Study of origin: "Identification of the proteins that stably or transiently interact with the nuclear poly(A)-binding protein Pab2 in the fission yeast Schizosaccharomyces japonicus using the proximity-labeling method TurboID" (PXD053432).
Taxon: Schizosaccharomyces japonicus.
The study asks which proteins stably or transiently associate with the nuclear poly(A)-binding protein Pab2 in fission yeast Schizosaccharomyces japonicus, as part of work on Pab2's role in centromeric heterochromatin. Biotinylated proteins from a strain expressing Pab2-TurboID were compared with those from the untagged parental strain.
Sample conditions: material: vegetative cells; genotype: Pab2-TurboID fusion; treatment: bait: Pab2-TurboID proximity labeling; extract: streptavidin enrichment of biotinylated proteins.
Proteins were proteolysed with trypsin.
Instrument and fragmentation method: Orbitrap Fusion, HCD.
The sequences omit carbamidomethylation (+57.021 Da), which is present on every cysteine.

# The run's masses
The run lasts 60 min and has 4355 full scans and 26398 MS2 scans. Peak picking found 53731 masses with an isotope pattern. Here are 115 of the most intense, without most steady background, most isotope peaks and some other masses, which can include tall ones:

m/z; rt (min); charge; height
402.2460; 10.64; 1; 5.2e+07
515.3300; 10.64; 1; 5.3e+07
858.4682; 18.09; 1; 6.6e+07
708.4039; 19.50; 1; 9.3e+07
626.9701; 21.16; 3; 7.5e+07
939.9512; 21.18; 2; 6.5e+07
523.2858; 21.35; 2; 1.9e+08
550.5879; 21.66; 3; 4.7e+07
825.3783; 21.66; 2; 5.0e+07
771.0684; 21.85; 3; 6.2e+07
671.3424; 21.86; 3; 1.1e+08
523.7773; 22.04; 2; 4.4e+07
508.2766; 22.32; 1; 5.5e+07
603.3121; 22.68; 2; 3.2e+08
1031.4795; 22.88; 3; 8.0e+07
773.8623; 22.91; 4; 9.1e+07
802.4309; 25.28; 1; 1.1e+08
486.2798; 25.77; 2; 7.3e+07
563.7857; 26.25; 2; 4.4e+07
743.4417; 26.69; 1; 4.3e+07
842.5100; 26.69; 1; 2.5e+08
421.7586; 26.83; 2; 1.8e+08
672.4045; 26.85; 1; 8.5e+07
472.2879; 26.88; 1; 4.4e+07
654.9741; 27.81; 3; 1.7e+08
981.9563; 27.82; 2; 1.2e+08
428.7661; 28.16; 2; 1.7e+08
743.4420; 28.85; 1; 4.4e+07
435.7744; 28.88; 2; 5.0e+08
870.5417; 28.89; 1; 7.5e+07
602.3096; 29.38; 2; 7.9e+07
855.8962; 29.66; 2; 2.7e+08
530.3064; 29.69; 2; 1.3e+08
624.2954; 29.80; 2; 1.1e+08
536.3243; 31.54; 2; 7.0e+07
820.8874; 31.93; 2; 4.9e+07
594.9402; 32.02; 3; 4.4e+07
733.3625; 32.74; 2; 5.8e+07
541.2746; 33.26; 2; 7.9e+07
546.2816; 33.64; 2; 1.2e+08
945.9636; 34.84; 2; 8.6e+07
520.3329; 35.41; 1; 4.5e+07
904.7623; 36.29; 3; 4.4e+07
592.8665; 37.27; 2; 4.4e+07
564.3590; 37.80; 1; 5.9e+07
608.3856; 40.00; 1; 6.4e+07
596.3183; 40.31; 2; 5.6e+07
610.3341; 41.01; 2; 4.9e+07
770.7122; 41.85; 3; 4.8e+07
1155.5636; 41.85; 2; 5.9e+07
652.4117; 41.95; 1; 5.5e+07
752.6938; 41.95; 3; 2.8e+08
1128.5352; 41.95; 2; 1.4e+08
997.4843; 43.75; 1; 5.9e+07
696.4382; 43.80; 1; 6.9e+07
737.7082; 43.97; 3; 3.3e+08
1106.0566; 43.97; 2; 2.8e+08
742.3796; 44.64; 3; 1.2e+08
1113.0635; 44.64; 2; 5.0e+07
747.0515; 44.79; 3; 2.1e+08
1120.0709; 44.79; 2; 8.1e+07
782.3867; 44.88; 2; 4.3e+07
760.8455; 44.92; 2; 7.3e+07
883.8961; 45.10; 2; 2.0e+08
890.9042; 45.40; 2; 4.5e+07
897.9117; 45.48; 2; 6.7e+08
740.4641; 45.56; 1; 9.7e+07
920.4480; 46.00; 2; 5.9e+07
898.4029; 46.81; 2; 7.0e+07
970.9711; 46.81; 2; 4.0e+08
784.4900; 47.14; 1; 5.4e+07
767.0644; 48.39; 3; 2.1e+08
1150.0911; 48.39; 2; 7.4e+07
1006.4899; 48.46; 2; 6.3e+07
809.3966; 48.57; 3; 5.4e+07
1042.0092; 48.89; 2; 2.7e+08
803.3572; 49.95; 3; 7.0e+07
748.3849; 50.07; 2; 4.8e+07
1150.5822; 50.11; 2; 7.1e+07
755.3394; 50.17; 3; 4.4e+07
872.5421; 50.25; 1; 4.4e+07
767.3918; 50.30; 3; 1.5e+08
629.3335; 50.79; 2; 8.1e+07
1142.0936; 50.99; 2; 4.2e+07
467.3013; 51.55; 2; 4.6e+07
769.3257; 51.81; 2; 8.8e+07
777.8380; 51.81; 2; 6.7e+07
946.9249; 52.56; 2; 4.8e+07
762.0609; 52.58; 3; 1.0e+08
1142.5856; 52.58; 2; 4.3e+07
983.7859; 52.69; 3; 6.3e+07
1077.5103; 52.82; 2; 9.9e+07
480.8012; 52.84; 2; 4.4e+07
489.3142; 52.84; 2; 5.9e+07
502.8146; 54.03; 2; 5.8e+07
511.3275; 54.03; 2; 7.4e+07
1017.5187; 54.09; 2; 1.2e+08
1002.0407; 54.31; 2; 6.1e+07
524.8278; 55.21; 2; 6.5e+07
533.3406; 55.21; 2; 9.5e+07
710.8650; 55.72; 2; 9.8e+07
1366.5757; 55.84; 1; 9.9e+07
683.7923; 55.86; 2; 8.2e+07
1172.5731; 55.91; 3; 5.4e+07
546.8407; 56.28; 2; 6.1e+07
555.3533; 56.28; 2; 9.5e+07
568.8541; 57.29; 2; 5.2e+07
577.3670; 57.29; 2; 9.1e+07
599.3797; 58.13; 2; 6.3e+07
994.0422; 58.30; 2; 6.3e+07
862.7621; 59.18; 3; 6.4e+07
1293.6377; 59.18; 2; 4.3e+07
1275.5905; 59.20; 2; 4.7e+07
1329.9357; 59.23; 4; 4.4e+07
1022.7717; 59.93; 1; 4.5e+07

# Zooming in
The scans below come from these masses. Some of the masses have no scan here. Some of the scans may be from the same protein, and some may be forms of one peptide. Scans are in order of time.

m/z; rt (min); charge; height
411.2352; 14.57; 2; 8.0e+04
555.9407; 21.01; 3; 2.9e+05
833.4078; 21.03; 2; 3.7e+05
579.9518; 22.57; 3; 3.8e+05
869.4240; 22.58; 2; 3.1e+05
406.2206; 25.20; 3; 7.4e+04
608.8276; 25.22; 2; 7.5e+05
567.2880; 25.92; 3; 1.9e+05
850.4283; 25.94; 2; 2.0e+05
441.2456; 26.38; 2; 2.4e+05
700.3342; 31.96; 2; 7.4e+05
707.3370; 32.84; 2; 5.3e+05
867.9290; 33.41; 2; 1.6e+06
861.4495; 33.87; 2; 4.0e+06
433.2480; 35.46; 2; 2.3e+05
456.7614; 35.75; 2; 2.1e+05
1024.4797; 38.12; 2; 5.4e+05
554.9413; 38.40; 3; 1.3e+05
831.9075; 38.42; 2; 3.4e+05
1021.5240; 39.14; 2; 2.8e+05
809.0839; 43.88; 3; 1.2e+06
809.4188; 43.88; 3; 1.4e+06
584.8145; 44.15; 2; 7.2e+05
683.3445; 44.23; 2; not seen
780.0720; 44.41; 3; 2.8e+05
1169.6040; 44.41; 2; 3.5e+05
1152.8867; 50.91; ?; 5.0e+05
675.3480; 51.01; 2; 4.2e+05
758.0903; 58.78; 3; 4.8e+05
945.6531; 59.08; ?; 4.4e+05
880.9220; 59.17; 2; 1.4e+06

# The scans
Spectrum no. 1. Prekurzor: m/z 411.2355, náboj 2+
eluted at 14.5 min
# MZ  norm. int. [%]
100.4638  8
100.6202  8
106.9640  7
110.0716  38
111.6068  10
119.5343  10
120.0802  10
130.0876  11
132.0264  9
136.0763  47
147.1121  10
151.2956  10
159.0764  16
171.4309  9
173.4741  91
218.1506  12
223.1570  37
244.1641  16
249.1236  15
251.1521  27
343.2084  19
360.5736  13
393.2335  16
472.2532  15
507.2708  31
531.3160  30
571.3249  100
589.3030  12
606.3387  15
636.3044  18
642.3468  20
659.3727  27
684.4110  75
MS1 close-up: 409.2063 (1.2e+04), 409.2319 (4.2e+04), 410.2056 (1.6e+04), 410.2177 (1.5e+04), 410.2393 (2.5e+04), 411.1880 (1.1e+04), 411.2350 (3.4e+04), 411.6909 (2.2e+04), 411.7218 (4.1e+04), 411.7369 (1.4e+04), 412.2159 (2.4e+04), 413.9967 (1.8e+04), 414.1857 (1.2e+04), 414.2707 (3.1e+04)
Candidates:
1. HLVEAPR (confidence 75%)
From: 60S ribosomal protein L7 (rlp7, B6JYE5), if the peptide is right
Peak annotations: 110.0716 = imm H | 223.1570 = a_2 | 251.1521 = b_2 | 343.2084 = y_3 | 472.2532 = y_4 | 571.3249 = y_5 | 684.4110 = y_6

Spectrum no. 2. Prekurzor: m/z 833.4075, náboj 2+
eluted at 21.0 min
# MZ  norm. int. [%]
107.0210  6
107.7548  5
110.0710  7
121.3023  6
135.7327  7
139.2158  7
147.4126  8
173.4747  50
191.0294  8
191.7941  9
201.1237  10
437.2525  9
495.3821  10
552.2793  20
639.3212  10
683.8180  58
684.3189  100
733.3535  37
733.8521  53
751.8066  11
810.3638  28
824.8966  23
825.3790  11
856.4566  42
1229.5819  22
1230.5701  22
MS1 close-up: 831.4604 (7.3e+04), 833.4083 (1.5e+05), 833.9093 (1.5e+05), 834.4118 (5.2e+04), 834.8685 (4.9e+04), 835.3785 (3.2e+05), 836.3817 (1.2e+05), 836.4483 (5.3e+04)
Candidates:
1. TVVHDEEPANLNEAK (confidence 90%)
From: acetyl-CoA C-acetyltransferase (erg10, B6JVK0)
Peak annotations: 110.0710 = imm H | 201.1237 = b_2 | 437.2525 = b_4 | 552.2793 = b_5 | 683.8180 = y_12^2+ | 733.3535 = y_13^2+ | 733.8521 = y_13^2+ isotope | 810.3638 = b_7 | 824.8966 = prec-NH3^2+ | 856.4566 = y_8

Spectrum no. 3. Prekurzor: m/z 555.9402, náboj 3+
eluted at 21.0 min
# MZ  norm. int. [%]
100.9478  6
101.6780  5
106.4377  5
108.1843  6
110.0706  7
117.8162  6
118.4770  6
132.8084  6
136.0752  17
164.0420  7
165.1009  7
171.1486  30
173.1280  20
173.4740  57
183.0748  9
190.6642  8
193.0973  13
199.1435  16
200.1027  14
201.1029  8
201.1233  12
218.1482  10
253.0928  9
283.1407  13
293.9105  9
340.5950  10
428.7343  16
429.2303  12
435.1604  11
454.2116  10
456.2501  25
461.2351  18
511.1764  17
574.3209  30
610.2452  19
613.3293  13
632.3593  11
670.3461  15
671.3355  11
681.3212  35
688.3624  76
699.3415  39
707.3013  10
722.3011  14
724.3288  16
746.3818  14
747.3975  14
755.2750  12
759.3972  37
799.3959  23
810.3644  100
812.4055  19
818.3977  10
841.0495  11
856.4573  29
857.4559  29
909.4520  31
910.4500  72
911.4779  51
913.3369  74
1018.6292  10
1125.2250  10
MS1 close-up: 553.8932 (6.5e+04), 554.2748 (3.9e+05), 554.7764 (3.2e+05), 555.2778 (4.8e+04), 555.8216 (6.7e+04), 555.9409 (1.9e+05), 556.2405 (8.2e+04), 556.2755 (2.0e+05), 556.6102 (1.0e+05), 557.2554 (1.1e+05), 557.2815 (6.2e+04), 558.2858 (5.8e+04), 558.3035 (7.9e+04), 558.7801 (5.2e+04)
The same neutral mass as scan 2, at another charge and at about the same time. Shared peaks include scan 2's b_2, b_7 and y_8.
Candidates:
1. TVVHDEEPANLNEAK (confidence 99%)
From: acetyl-CoA C-acetyltransferase (erg10, B6JVK0)
Peak annotations: 110.0706 = imm H | 173.1280 = a_2 | 201.1233 = b_2 | 218.1482 = y_2 | 283.1407 = internal PAN | 428.7343 = y_8^2+ | 454.2116 = b_8^2+ | 461.2351 = y_4 | 511.1764 = internal HDEE | 574.3209 = y_5 | 670.3461 = y_6-H2O | 671.3355 = y_6-NH3 | 681.3212 = b_6 | 688.3624 = y_6 | 759.3972 = y_7 | 810.3644 = b_7 | 856.4573 = y_8 | 857.4559 = y_8 isotope

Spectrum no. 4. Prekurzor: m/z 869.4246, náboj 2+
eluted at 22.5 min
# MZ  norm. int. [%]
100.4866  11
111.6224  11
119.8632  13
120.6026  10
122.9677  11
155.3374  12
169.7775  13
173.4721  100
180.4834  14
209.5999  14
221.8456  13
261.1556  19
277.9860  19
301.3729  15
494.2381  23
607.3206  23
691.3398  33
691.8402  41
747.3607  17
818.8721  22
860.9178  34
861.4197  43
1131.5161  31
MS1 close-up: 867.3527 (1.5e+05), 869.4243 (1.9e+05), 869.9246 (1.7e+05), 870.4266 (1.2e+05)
Candidates:
1. LNEHLEQDQEQLNK (confidence 90%)
From: Prefoldin subunit 4 (pfd4, B6JVV7)
Peak annotations: 261.1556 = y_2 | 494.2381 = b_4 | 607.3206 = b_5 | 691.3398 = y_11^2+ | 691.8402 = y_11^2+ isotope | 860.9178 = prec-NH3^2+ | 861.4197 = prec-NH3^2+ isotope

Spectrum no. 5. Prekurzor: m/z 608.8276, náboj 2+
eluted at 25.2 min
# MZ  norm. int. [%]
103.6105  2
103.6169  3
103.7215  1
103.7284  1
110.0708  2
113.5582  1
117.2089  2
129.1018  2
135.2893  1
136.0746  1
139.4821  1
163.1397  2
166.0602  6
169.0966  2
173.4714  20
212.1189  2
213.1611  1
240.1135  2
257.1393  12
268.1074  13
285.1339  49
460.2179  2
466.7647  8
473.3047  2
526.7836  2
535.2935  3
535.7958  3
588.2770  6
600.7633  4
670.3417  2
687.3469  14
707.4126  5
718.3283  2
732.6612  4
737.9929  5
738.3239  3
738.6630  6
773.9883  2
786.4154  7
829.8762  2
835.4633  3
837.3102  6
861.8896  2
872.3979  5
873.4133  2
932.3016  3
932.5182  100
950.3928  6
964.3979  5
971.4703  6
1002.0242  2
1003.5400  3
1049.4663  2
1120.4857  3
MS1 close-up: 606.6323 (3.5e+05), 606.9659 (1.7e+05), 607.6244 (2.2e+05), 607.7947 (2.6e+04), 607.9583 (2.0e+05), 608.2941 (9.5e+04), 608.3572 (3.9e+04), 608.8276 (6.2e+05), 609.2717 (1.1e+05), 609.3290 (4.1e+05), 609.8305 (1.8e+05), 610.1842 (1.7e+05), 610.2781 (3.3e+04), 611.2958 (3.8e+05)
Candidates:
1. FHPQYAQVVK (confidence 99%)
From: Putative zinc-finger domain-containing protein (red1, B6K7Q2)
Peak annotations: 110.0708 = imm H | 129.1018 = y_1-H2O | 136.0746 = imm Y | 257.1393 = a_2 | 285.1339 = b_2 | 460.2179 = internal PQYA | 466.7647 = y_8^2+ | 473.3047 = y_4 | 526.7836 = y_9-NH3^2+ | 535.2935 = y_9^2+ | 535.7958 = y_9^2+ isotope | 588.2770 = internal PQYAQ | 687.3469 = internal PQYAQV | 707.4126 = y_6 | 835.4633 = y_7 | 872.3979 = b_7 | 932.5182 = y_8 | 971.4703 = b_8

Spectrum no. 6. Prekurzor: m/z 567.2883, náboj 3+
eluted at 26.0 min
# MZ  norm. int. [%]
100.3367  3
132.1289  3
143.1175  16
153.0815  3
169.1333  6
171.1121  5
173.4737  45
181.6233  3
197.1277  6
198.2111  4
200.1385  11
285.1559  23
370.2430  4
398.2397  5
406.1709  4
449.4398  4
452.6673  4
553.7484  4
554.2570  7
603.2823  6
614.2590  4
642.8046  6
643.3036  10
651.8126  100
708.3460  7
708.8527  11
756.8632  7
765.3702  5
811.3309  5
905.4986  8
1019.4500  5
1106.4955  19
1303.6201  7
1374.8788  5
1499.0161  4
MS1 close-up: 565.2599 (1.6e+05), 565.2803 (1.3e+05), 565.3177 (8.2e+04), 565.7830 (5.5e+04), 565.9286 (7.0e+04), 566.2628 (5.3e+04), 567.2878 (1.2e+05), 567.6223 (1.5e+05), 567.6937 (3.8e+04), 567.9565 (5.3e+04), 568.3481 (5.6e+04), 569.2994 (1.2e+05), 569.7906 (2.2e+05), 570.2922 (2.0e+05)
Candidates:
1. GINIPVSENEKNEEK (confidence 90%)
From: Putative zinc-finger domain-containing protein (red1, B6K7Q2)
Peak annotations: 143.1175 = a_2 | 169.1333 = internal PV-CO | 171.1121 = b_2 | 197.1277 = internal PV | 285.1559 = b_3 | 370.2430 = a_4 | 398.2397 = b_4 | 553.7484 = y_9^2+ | 603.2823 = y_10^2+ | 642.8046 = y_11-H2O^2+ | 643.3036 = y_11-NH3^2+ | 651.8126 = y_11^2+ | 708.3460 = y_12^2+ | 708.8527 = y_12^2+ isotope | 756.8632 = y_13-NH3^2+ | 765.3702 = y_13^2+ | 1019.4500 = y_8 | 1106.4955 = y_9

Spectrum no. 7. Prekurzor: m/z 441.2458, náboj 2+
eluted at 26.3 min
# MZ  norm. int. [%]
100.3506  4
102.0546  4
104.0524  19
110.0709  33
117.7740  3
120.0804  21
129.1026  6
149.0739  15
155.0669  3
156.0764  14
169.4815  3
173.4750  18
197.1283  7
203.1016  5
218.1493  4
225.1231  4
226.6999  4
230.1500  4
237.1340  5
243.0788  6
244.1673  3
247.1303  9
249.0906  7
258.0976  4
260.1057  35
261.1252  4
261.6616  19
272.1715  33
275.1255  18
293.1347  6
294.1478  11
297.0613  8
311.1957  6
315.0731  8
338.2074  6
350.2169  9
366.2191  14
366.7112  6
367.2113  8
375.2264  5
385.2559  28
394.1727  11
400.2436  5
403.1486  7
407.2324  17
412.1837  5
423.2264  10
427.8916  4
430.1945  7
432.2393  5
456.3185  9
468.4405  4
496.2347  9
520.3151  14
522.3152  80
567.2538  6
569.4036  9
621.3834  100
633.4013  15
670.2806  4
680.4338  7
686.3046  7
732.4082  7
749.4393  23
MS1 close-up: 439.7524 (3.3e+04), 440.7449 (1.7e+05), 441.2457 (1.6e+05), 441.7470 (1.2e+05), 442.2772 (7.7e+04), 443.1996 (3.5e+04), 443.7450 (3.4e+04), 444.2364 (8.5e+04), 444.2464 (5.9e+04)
Candidates:
1. M[+15.9949]TLLIM[+15.9949]K (confidence 90%)
From: Putative zinc-finger domain-containing protein (red1, B6K7Q2)
Peak annotations: 104.0524 = imm M | 129.1026 = y_1-H2O | 230.1500 = y_2-CH4SO | 249.0906 = b_2 | 294.1478 = y_2 | 407.2324 = y_3 | 432.2393 = prec-H2O^2+ | 456.3185 = y_4-CH4SO | 520.3151 = y_4 | 569.4036 = y_5-CH4SO | 633.4013 = y_5

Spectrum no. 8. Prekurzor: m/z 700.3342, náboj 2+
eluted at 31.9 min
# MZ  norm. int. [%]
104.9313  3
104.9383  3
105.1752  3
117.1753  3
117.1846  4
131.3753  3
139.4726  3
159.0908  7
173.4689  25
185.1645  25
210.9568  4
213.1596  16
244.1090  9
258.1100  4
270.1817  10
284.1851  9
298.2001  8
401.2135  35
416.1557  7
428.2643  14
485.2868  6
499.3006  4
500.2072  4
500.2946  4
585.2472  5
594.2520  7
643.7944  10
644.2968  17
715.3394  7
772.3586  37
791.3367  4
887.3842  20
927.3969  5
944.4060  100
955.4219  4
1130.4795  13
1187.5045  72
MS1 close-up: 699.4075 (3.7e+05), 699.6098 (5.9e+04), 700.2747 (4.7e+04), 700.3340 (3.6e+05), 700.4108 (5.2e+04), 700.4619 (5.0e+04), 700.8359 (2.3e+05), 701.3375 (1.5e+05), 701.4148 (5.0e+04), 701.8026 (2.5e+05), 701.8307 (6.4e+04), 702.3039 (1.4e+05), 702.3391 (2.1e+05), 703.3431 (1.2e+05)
Candidates:
1. IVGWGDGAQDPER (confidence 99%)
From: acetyl-CoA C-acetyltransferase (erg10, B6JVK0)
Peak annotations: 159.0908 = imm W | 185.1645 = a_2 | 213.1596 = b_2 | 244.1090 = internal GW | 270.1817 = b_3 | 401.2135 = y_3 | 416.1557 = internal GWGD | 585.2472 = y_11-H2O^2+ | 594.2520 = y_11^2+ | 643.7944 = y_12^2+ | 644.2968 = y_5 | 715.3394 = y_6 | 772.3586 = y_7 | 887.3842 = y_8 | 944.4060 = y_9 | 1130.4795 = y_10 | 1187.5045 = y_11

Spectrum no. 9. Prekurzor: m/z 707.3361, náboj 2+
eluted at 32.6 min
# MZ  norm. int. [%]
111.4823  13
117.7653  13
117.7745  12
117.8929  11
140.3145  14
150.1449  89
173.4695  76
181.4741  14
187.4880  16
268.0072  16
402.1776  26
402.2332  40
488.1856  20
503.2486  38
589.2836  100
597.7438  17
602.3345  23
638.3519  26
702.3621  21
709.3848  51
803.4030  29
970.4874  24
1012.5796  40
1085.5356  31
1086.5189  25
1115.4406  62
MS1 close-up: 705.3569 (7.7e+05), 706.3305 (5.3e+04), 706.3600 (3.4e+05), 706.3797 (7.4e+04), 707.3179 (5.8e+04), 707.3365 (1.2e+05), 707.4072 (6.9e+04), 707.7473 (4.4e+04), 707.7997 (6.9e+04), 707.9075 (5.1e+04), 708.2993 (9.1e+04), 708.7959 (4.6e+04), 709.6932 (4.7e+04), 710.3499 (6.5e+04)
Candidates:
1. EAQDNFAIQSYK (confidence 90%)
From: acetyl-CoA C-acetyltransferase (erg10, B6JVK0)
Peak annotations: 638.3519 = y_5 | 709.3848 = y_6 | 970.4874 = y_8 | 1085.5356 = y_9

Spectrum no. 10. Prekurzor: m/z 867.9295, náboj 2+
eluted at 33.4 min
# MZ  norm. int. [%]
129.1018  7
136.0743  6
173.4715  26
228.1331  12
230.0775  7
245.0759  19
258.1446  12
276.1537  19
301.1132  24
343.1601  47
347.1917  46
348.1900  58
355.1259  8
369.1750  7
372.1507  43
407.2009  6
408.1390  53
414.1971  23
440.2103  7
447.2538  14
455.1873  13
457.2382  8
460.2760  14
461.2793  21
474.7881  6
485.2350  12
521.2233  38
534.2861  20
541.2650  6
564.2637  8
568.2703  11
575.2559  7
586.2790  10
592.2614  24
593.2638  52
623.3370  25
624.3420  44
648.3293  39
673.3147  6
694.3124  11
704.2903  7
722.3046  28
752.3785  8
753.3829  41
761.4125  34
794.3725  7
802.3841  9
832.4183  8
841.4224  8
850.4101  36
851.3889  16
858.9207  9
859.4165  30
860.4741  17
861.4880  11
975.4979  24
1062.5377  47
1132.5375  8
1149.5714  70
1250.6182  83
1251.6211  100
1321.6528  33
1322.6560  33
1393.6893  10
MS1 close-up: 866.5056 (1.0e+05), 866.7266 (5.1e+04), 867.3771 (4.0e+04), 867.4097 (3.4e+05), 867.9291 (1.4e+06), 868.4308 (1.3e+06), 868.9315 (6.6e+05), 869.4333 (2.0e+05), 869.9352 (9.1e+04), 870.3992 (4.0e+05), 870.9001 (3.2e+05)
Candidates:
1. INDAATSSDVLNSVSNK (confidence 99%)
From: Putative zinc-finger domain-containing protein (red1, B6K7Q2)
Peak annotations: 129.1018 = y_1-H2O | 228.1331 = b_2 | 230.0775 = internal ND | 301.1132 = internal NDA | 343.1601 = b_3 | 348.1900 = y_3 | 372.1507 = internal NDAA | 414.1971 = b_4 | 447.2538 = y_4 | 457.2382 = a_5 | 485.2350 = b_5 | 534.2861 = y_5 | 568.2703 = b_6-H2O | 586.2790 = b_6 | 648.3293 = y_6 | 673.3147 = b_7 | 761.4125 = y_7 | 802.3841 = y_16-H2O^2+ | 858.9207 = prec-H2O^2+ | 859.4165 = prec-NH3^2+ | 860.4741 = y_8 | 975.4979 = y_9 | 1062.5377 = y_10 | 1132.5375 = y_11-NH3 | 1149.5714 = y_11 | 1250.6182 = y_12 | 1251.6211 = y_12 isotope | 1321.6528 = y_13 | 1322.6560 = y_13 isotope

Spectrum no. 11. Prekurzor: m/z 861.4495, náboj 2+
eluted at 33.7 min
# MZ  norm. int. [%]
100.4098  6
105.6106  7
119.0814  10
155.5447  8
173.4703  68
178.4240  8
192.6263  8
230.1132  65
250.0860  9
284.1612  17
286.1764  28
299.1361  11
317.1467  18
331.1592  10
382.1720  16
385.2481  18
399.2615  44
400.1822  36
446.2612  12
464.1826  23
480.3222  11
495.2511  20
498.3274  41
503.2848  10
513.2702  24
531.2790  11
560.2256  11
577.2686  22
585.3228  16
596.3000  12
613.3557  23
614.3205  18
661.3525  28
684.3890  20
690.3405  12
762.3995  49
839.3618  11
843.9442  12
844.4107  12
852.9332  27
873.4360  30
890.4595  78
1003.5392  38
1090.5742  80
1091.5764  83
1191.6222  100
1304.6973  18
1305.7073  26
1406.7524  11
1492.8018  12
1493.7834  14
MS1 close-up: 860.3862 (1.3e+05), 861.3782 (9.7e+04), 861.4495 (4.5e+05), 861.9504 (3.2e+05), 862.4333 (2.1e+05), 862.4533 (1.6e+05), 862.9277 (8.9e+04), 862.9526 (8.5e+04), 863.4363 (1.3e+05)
Candidates:
1. TQSTLTSIQTNTDLAK (confidence 99%)
From: Putative zinc-finger domain-containing protein (red1, B6K7Q2)
Peak annotations: 230.1132 = b_2 | 299.1361 = b_3-H2O | 317.1467 = b_3 | 400.1822 = b_4-H2O | 446.2612 = y_4 | 503.2848 = a_5 | 513.2702 = b_5-H2O | 531.2790 = b_5 | 614.3205 = b_6-H2O | 661.3525 = y_6 | 762.3995 = y_7 | 852.9332 = prec-NH3^2+ | 873.4360 = y_8-NH3 | 890.4595 = y_8 | 1003.5392 = y_9 | 1090.5742 = y_10 | 1091.5764 = y_10 isotope | 1191.6222 = y_11 | 1304.6973 = y_12 | 1305.7073 = y_12 isotope | 1492.8018 = y_14

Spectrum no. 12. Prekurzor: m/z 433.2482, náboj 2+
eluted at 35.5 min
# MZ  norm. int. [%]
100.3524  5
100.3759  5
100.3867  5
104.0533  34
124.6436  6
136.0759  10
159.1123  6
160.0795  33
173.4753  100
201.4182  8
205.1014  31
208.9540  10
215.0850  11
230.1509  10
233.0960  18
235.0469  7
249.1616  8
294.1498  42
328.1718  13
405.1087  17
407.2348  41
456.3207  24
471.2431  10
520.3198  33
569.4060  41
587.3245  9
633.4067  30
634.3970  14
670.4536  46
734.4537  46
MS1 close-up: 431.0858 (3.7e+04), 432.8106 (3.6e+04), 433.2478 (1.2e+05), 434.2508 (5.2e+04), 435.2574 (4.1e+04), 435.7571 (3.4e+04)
Compared with scan 7, this peptide measures about 16.00 Da lighter. Recurring here: that scan's y_2, y_3, y_4 and y_5. Moved by the same mass: scan 7's b_2 to 233.0960.
Candidates:
1. MTLLIM[+15.9949]K (confidence 99%)
From: Putative zinc-finger domain-containing protein (red1, B6K7Q2)
Peak annotations: 104.0533 = imm M | 205.1014 = a_2 | 215.0850 = b_2-H2O | 230.1509 = y_2-CH4SO | 233.0960 = b_2 | 294.1498 = y_2 | 328.1718 = b_3-H2O | 407.2348 = y_3 | 456.3207 = y_4-CH4SO | 520.3198 = y_4 | 569.4060 = y_5-CH4SO | 633.4067 = y_5 | 670.4536 = y_6-CH4SO | 734.4537 = y_6

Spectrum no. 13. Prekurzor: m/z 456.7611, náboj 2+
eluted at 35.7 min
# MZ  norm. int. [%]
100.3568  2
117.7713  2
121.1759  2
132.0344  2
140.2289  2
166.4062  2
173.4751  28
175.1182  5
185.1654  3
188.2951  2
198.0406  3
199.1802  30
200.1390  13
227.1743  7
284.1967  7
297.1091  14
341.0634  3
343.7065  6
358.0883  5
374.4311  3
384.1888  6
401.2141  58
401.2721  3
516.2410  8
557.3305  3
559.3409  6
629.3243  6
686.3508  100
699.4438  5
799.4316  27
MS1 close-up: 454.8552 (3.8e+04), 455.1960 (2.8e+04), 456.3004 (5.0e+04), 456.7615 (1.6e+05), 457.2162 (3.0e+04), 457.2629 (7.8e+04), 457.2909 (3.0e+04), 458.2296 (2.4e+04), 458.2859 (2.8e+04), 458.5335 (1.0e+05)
Candidates:
1. ILGLDPER (confidence 99%)
From: acetyl-CoA C-acetyltransferase (erg10, B6JVK0)
Peak annotations: 175.1182 = y_1 | 199.1802 = a_2 | 227.1743 = b_2 | 284.1967 = b_3 | 384.1888 = y_3-NH3 | 401.2141 = y_3 | 516.2410 = y_4 | 629.3243 = y_5 | 686.3508 = y_6 | 799.4316 = y_7

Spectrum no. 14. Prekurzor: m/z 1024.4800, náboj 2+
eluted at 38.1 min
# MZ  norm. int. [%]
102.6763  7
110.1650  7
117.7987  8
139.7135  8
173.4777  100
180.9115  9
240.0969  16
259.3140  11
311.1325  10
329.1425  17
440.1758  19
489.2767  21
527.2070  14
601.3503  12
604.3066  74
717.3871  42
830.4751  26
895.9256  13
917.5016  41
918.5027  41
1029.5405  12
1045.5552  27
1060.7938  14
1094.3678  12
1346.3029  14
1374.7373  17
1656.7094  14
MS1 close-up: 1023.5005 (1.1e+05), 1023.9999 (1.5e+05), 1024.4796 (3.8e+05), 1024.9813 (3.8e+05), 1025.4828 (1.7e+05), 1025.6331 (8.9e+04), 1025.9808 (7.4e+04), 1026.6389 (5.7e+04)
Candidates:
1. EQAESESNQQSLIDSLNR (confidence 90%)
From: Tropomyosin (cdc8, B6K811)
Peak annotations: 240.0969 = b_2-H2O | 311.1325 = b_3-H2O | 329.1425 = b_3 | 440.1758 = b_4-H2O | 489.2767 = y_4 | 527.2070 = b_5-H2O | 604.3066 = y_5 | 717.3871 = y_6 | 830.4751 = y_7 | 895.9256 = y_16^2+ | 917.5016 = y_8 | 918.5027 = y_8 isotope | 1045.5552 = y_9

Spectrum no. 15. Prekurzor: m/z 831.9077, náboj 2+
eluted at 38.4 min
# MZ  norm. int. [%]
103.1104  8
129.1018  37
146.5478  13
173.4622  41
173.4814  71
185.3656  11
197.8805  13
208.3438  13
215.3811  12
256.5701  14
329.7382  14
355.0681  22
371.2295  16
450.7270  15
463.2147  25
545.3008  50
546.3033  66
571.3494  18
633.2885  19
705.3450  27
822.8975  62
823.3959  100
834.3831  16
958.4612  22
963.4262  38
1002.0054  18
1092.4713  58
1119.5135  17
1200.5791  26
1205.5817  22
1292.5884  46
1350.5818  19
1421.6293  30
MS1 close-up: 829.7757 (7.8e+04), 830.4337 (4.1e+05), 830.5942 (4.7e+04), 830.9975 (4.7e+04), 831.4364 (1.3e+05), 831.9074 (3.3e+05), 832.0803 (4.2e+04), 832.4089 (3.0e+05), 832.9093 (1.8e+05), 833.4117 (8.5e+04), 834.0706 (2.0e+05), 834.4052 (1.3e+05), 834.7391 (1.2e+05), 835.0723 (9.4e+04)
Candidates:
1. KIESLEEELENSDK (confidence 99%)
From: Tropomyosin (cdc8, B6K811)
Peak annotations: 129.1018 = y_1-H2O | 371.2295 = b_3 | 463.2147 = y_4 | 571.3494 = b_5 | 705.3450 = y_6 | 822.8975 = prec-H2O^2+ | 823.3959 = prec-NH3^2+ | 834.3831 = y_7 | 963.4262 = y_8 | 1092.4713 = y_9 | 1292.5884 = y_11 | 1421.6293 = y_12

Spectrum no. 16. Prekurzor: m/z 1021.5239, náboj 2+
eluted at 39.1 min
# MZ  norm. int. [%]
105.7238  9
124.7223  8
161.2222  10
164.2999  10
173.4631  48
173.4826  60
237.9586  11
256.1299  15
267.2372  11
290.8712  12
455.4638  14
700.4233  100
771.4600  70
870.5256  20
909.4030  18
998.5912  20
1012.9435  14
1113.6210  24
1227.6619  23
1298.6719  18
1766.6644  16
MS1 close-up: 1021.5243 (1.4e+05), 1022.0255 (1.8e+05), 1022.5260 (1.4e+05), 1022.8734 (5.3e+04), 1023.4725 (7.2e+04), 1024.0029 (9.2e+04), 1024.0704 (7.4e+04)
Candidates:
1. TTAVEQNANDGAVAPETLLK (confidence 90%)
From: 60S ribosomal protein L7 (rlp7, B6JYE5)
Peak annotations: 256.1299 = b_3-H2O | 700.4233 = y_6 | 771.4600 = y_7 | 870.5256 = y_8 | 998.5912 = y_10 | 1113.6210 = y_11 | 1227.6619 = y_12 | 1298.6719 = y_13

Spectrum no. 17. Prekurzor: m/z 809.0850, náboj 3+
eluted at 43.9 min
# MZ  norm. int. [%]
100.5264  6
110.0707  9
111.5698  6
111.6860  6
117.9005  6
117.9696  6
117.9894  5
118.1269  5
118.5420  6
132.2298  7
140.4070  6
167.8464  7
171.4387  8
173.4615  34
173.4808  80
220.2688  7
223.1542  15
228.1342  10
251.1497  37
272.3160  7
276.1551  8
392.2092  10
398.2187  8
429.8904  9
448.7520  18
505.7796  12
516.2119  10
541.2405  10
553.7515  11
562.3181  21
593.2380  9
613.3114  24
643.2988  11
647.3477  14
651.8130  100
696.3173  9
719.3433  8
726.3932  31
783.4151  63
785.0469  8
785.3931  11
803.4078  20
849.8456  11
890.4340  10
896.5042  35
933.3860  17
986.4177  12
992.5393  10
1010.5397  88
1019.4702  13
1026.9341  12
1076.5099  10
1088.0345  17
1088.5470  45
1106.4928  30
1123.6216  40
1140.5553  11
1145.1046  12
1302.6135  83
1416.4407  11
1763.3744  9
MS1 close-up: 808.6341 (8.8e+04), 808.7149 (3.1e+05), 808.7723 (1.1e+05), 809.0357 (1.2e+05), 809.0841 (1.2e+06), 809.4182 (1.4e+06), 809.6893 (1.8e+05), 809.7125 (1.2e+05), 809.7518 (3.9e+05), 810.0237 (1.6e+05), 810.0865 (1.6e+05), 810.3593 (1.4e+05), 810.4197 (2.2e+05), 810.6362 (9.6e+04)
Compared with scan 6, this peptide measures about 725.39 Da heavier. The peaks in common include scan 6's y_8, y_9, y_9^2+ and y_11^2+. Shifted by that mass: that scan's b_2 to 896.5042 (b_8 here), b_3 to 1010.5397 (b_9 here), b_4 to 1123.6216 (b_10 here).
Candidates:
1. HLFSQLGINIPVSENEKNEEK (confidence 99%)
From: Putative zinc-finger domain-containing protein (red1, B6K7Q2)
Peak annotations: 110.0707 = imm H | 223.1542 = a_2 | 228.1342 = internal IN | 251.1497 = b_2 | 276.1551 = y_2 | 392.2092 = b_7^2+ | 398.2187 = b_3 | 448.7520 = b_8^2+ | 505.7796 = b_9^2+ | 553.7515 = y_9^2+ | 562.3181 = b_10^2+ | 613.3114 = b_5 | 643.2988 = y_11-NH3^2+ | 647.3477 = y_5 | 651.8130 = y_11^2+ | 726.3932 = b_6 | 783.4151 = b_7 | 803.4078 = prec-NH3^3+ | 890.4340 = y_7 | 896.5042 = b_8 | 992.5393 = b_9-H2O | 1010.5397 = b_9 | 1019.4702 = y_8 | 1088.0345 = y_19^2+ | 1106.4928 = y_9 | 1123.6216 = b_10 | 1302.6135 = y_11

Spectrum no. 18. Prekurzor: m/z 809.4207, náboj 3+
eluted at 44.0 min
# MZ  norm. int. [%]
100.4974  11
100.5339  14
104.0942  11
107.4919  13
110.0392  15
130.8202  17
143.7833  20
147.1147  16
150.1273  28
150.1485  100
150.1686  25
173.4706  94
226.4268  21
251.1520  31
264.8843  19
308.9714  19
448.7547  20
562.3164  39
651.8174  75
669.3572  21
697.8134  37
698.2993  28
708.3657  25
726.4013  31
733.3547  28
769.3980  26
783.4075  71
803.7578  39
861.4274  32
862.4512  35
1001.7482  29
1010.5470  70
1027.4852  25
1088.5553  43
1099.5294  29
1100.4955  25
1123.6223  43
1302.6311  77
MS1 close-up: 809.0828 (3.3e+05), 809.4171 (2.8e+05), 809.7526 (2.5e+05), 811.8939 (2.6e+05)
Candidates:
1. HLFSQLGINIPVSENEKNEEK with an M+1 precursor (confidence 90%)
From: Putative zinc-finger domain-containing protein (red1, B6K7Q2)
Peak annotations: 147.1147 = y_1 | 251.1520 = b_2 | 448.7547 = b_8^2+ | 562.3164 = b_10^2+ | 651.8174 = y_11^2+ | 708.3657 = y_12^2+ | 726.4013 = b_6 | 783.4075 = b_7 | 1010.5470 = b_9 | 1123.6223 = b_10 | 1302.6311 = y_11

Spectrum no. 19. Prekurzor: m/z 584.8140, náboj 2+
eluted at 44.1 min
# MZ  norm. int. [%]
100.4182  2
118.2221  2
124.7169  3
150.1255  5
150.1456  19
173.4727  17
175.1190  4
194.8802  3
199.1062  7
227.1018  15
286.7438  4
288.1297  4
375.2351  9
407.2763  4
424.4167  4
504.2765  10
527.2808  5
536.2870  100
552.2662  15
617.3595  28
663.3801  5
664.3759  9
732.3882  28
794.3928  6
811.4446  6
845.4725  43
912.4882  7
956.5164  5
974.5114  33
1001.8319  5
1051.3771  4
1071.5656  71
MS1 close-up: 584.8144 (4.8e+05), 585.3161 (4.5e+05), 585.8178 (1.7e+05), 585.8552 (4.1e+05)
Candidates:
1. PPELDLESLR (confidence 99%)
From: Putative zinc-finger domain-containing protein (red1, B6K7Q2)
Peak annotations: 175.1190 = y_1 | 199.1062 = internal PE-CO | 227.1018 = internal PE | 375.2351 = y_3 | 504.2765 = y_4 | 527.2808 = y_9-H2O^2+ | 536.2870 = y_9^2+ | 552.2662 = b_5 | 617.3595 = y_5 | 732.3882 = y_6 | 794.3928 = b_7 | 845.4725 = y_7 | 974.5114 = y_8 | 1071.5656 = y_9

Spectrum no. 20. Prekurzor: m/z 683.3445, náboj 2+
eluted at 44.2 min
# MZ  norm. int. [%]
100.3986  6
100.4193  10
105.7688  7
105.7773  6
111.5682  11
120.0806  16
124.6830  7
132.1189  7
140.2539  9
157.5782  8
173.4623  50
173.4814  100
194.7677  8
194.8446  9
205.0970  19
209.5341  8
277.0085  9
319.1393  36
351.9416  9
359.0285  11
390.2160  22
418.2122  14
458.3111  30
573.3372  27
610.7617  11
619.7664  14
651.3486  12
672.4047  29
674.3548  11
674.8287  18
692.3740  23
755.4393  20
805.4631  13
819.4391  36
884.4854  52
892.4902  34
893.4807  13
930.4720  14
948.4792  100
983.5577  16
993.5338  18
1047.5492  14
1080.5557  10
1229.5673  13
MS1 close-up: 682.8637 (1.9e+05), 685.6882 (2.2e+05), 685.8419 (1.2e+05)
Candidates:
1. FGNVEM[+15.9949]VDGLLR (confidence 99%)
From: acetyl-CoA C-acetyltransferase (erg10, B6JVK0)
Peak annotations: 120.0806 = imm F | 205.0970 = b_2 | 319.1393 = b_3 | 390.2160 = a_4 | 418.2122 = b_4 | 458.3111 = y_4 | 573.3372 = y_5 | 651.3486 = prec-CH4SO^2+ | 672.4047 = y_6 | 674.8287 = prec-NH3^2+ | 755.4393 = y_7-CH4SO | 819.4391 = y_7 | 884.4854 = y_8-CH4SO | 930.4720 = y_8-H2O | 948.4792 = y_8 | 983.5577 = y_9-CH4SO | 1047.5492 = y_9

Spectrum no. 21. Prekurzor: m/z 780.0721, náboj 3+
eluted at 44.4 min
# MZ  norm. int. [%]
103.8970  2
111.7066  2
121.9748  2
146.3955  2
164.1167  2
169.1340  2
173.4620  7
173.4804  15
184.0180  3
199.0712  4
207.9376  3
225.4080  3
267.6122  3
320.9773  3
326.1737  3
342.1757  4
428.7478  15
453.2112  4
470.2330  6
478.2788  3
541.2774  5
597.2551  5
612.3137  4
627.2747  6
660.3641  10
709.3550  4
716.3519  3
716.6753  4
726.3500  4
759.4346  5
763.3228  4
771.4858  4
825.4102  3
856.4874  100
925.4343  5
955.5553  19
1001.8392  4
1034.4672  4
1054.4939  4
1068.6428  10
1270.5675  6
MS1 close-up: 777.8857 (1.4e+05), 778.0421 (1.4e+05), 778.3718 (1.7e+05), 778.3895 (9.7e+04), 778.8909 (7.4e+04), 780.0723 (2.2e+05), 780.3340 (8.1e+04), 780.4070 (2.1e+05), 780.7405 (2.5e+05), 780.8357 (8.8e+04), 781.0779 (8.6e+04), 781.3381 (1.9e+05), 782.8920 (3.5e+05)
Candidates:
1. AQAAQAANAQESEIVPVEVSLGR (confidence 99%)
From: acetyl-CoA C-acetyltransferase (erg10, B6JVK0)
Peak annotations: 342.1757 = b_4 | 428.7478 = y_8^2+ | 453.2112 = b_5-NH3 | 470.2330 = b_5 | 478.2788 = y_9^2+ | 541.2774 = b_6 | 612.3137 = b_7 | 660.3641 = y_6 | 726.3500 = b_8 | 759.4346 = y_7 | 856.4874 = y_8 | 925.4343 = b_10 | 955.5553 = y_9 | 1054.4939 = b_11 | 1068.6428 = y_10 | 1270.5675 = b_13

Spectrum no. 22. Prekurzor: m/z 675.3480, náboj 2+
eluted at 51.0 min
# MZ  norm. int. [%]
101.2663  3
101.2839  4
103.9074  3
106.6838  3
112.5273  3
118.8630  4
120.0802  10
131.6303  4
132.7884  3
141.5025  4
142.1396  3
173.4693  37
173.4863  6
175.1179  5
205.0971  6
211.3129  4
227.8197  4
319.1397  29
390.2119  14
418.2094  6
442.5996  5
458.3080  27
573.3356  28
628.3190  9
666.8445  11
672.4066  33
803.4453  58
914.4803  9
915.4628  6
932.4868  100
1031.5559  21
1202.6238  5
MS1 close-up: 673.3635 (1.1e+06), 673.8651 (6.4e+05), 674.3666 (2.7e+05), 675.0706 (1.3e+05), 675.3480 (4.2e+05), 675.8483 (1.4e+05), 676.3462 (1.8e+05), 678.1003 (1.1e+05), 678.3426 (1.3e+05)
Compared with scan 20, this peptide measures about 15.99 Da lighter. The peaks in common include scan 20's b_2, b_3, b_4, y_4, y_5 and y_6. Moved by the same mass: that scan's y_7 to 803.4453, y_8 to 932.4868, y_9 to 1031.5559.
Candidates:
1. FGNVEMVDGLLR (confidence 99%)
From: acetyl-CoA C-acetyltransferase (erg10, B6JVK0)
Peak annotations: 120.0802 = imm F | 175.1179 = y_1 | 205.0971 = b_2 | 319.1397 = b_3 | 390.2119 = a_4 | 418.2094 = b_4 | 458.3080 = y_4 | 573.3356 = y_5 | 672.4066 = y_6 | 803.4453 = y_7 | 914.4803 = y_8-H2O | 915.4628 = y_8-NH3 | 932.4868 = y_8 | 1031.5559 = y_9 | 1202.6238 = y_11

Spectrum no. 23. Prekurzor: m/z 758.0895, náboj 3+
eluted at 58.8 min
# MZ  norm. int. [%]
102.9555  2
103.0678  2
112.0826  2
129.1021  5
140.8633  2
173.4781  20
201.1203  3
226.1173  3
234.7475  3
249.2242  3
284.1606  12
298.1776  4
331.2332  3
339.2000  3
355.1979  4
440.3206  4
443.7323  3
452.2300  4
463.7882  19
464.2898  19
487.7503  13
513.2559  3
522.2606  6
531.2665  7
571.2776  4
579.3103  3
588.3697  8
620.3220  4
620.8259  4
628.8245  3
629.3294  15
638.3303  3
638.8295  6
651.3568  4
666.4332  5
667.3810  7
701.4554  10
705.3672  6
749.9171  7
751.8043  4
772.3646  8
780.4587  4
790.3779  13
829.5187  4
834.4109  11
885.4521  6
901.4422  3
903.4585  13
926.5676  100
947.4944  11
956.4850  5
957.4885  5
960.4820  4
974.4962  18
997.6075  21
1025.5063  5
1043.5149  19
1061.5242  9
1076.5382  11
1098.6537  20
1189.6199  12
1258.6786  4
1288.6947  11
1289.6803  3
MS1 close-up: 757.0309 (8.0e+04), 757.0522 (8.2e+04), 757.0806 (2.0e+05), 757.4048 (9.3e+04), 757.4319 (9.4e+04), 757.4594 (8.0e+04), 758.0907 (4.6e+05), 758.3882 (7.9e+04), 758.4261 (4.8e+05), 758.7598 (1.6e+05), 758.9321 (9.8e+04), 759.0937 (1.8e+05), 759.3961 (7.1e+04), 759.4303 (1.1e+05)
Candidates:
1. TPVGSFGGSLASLTAPQLGSIAIK (confidence 95%)
From: acetyl-CoA C-acetyltransferase (erg10, B6JVK0)
Peak annotations: 129.1021 = y_1-H2O | 226.1173 = internal PQ | 298.1776 = b_3 | 331.2332 = y_3 | 355.1979 = b_4 | 463.7882 = y_9^2+ | 464.2898 = y_9^2+ isotope | 588.3697 = y_6 | 701.4554 = y_7 | 772.3646 = b_9-H2O | 790.3779 = b_9 | 829.5187 = y_8 | 885.4521 = b_10-H2O | 903.4585 = b_10 | 926.5676 = y_9 | 956.4850 = b_11-H2O | 957.4885 = b_11-H2O isotope | 974.4962 = b_11 | 997.6075 = y_10 | 1043.5149 = b_12-H2O | 1061.5242 = b_12 | 1098.6537 = y_11

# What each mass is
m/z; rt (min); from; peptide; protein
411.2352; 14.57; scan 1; HLVEAPR (uncertain); rlp7, if the peptide is right
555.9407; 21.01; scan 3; TVVHDEEPANLNEAK; erg10
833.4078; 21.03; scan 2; TVVHDEEPANLNEAK; erg10
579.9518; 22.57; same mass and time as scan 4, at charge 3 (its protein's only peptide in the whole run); LNEHLEQDQEQLNK; pfd4 (rests on one peptide)
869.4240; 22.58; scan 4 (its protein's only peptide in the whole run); LNEHLEQDQEQLNK; pfd4 (rests on one peptide)
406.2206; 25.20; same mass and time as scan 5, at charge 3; FHPQYAQVVK; red1
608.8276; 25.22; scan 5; FHPQYAQVVK; red1
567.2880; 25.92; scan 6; GINIPVSENEKNEEK; red1
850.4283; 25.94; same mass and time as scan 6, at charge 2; GINIPVSENEKNEEK; red1
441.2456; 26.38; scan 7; M[+15.9949]TLLIM[+15.9949]K; red1
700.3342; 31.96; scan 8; IVGWGDGAQDPER; erg10
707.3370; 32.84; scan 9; EAQDNFAIQSYK; erg10
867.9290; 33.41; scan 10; INDAATSSDVLNSVSNK; red1
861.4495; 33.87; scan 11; TQSTLTSIQTNTDLAK; red1
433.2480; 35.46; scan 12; MTLLIM[+15.9949]K; red1
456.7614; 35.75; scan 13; ILGLDPER; erg10
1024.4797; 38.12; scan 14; EQAESESNQQSLIDSLNR; cdc8
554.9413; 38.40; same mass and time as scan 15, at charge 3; KIESLEEELENSDK; cdc8
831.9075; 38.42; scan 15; KIESLEEELENSDK; cdc8
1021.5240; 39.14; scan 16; TTAVEQNANDGAVAPETLLK; rlp7
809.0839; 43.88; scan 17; HLFSQLGINIPVSENEKNEEK; red1
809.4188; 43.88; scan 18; HLFSQLGINIPVSENEKNEEK with an M+1 precursor; red1
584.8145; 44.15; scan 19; PPELDLESLR; red1
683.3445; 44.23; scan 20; FGNVEM[+15.9949]VDGLLR; erg10
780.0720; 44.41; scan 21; AQAAQAANAQESEIVPVEVSLGR; erg10
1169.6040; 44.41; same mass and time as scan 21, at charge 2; AQAAQAANAQESEIVPVEVSLGR; erg10
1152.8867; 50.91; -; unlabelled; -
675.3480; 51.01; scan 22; FGNVEMVDGLLR; erg10
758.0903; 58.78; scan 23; TPVGSFGGSLASLTAPQLGSIAIK; erg10
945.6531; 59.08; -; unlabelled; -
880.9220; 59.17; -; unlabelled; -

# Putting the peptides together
- Scans 2, 3, 8, 9, 13, 20, 21, 22 and 23: 7 peptides of acetyl-CoA C-acetyltransferase (erg10, B6JVK0). These scans cover residues 14-37, 136-147, 175-186, 188-210, 216-230, 278-290 and 332-339 of its 395 residues.
- Scans 5, 6, 7, 10, 11, 12, 17, 18 and 19: 7 peptides of Putative zinc-finger domain-containing protein (red1, B6K7Q2). These scans cover residues 2-11, 184-199, 236-256, 385-391, 622-631 and 712-728 of its 740 residues.
- Scans 14 and 15: 2 peptides of Tropomyosin (cdc8, B6K811). These scans cover residues 69-100 of its 161 residues.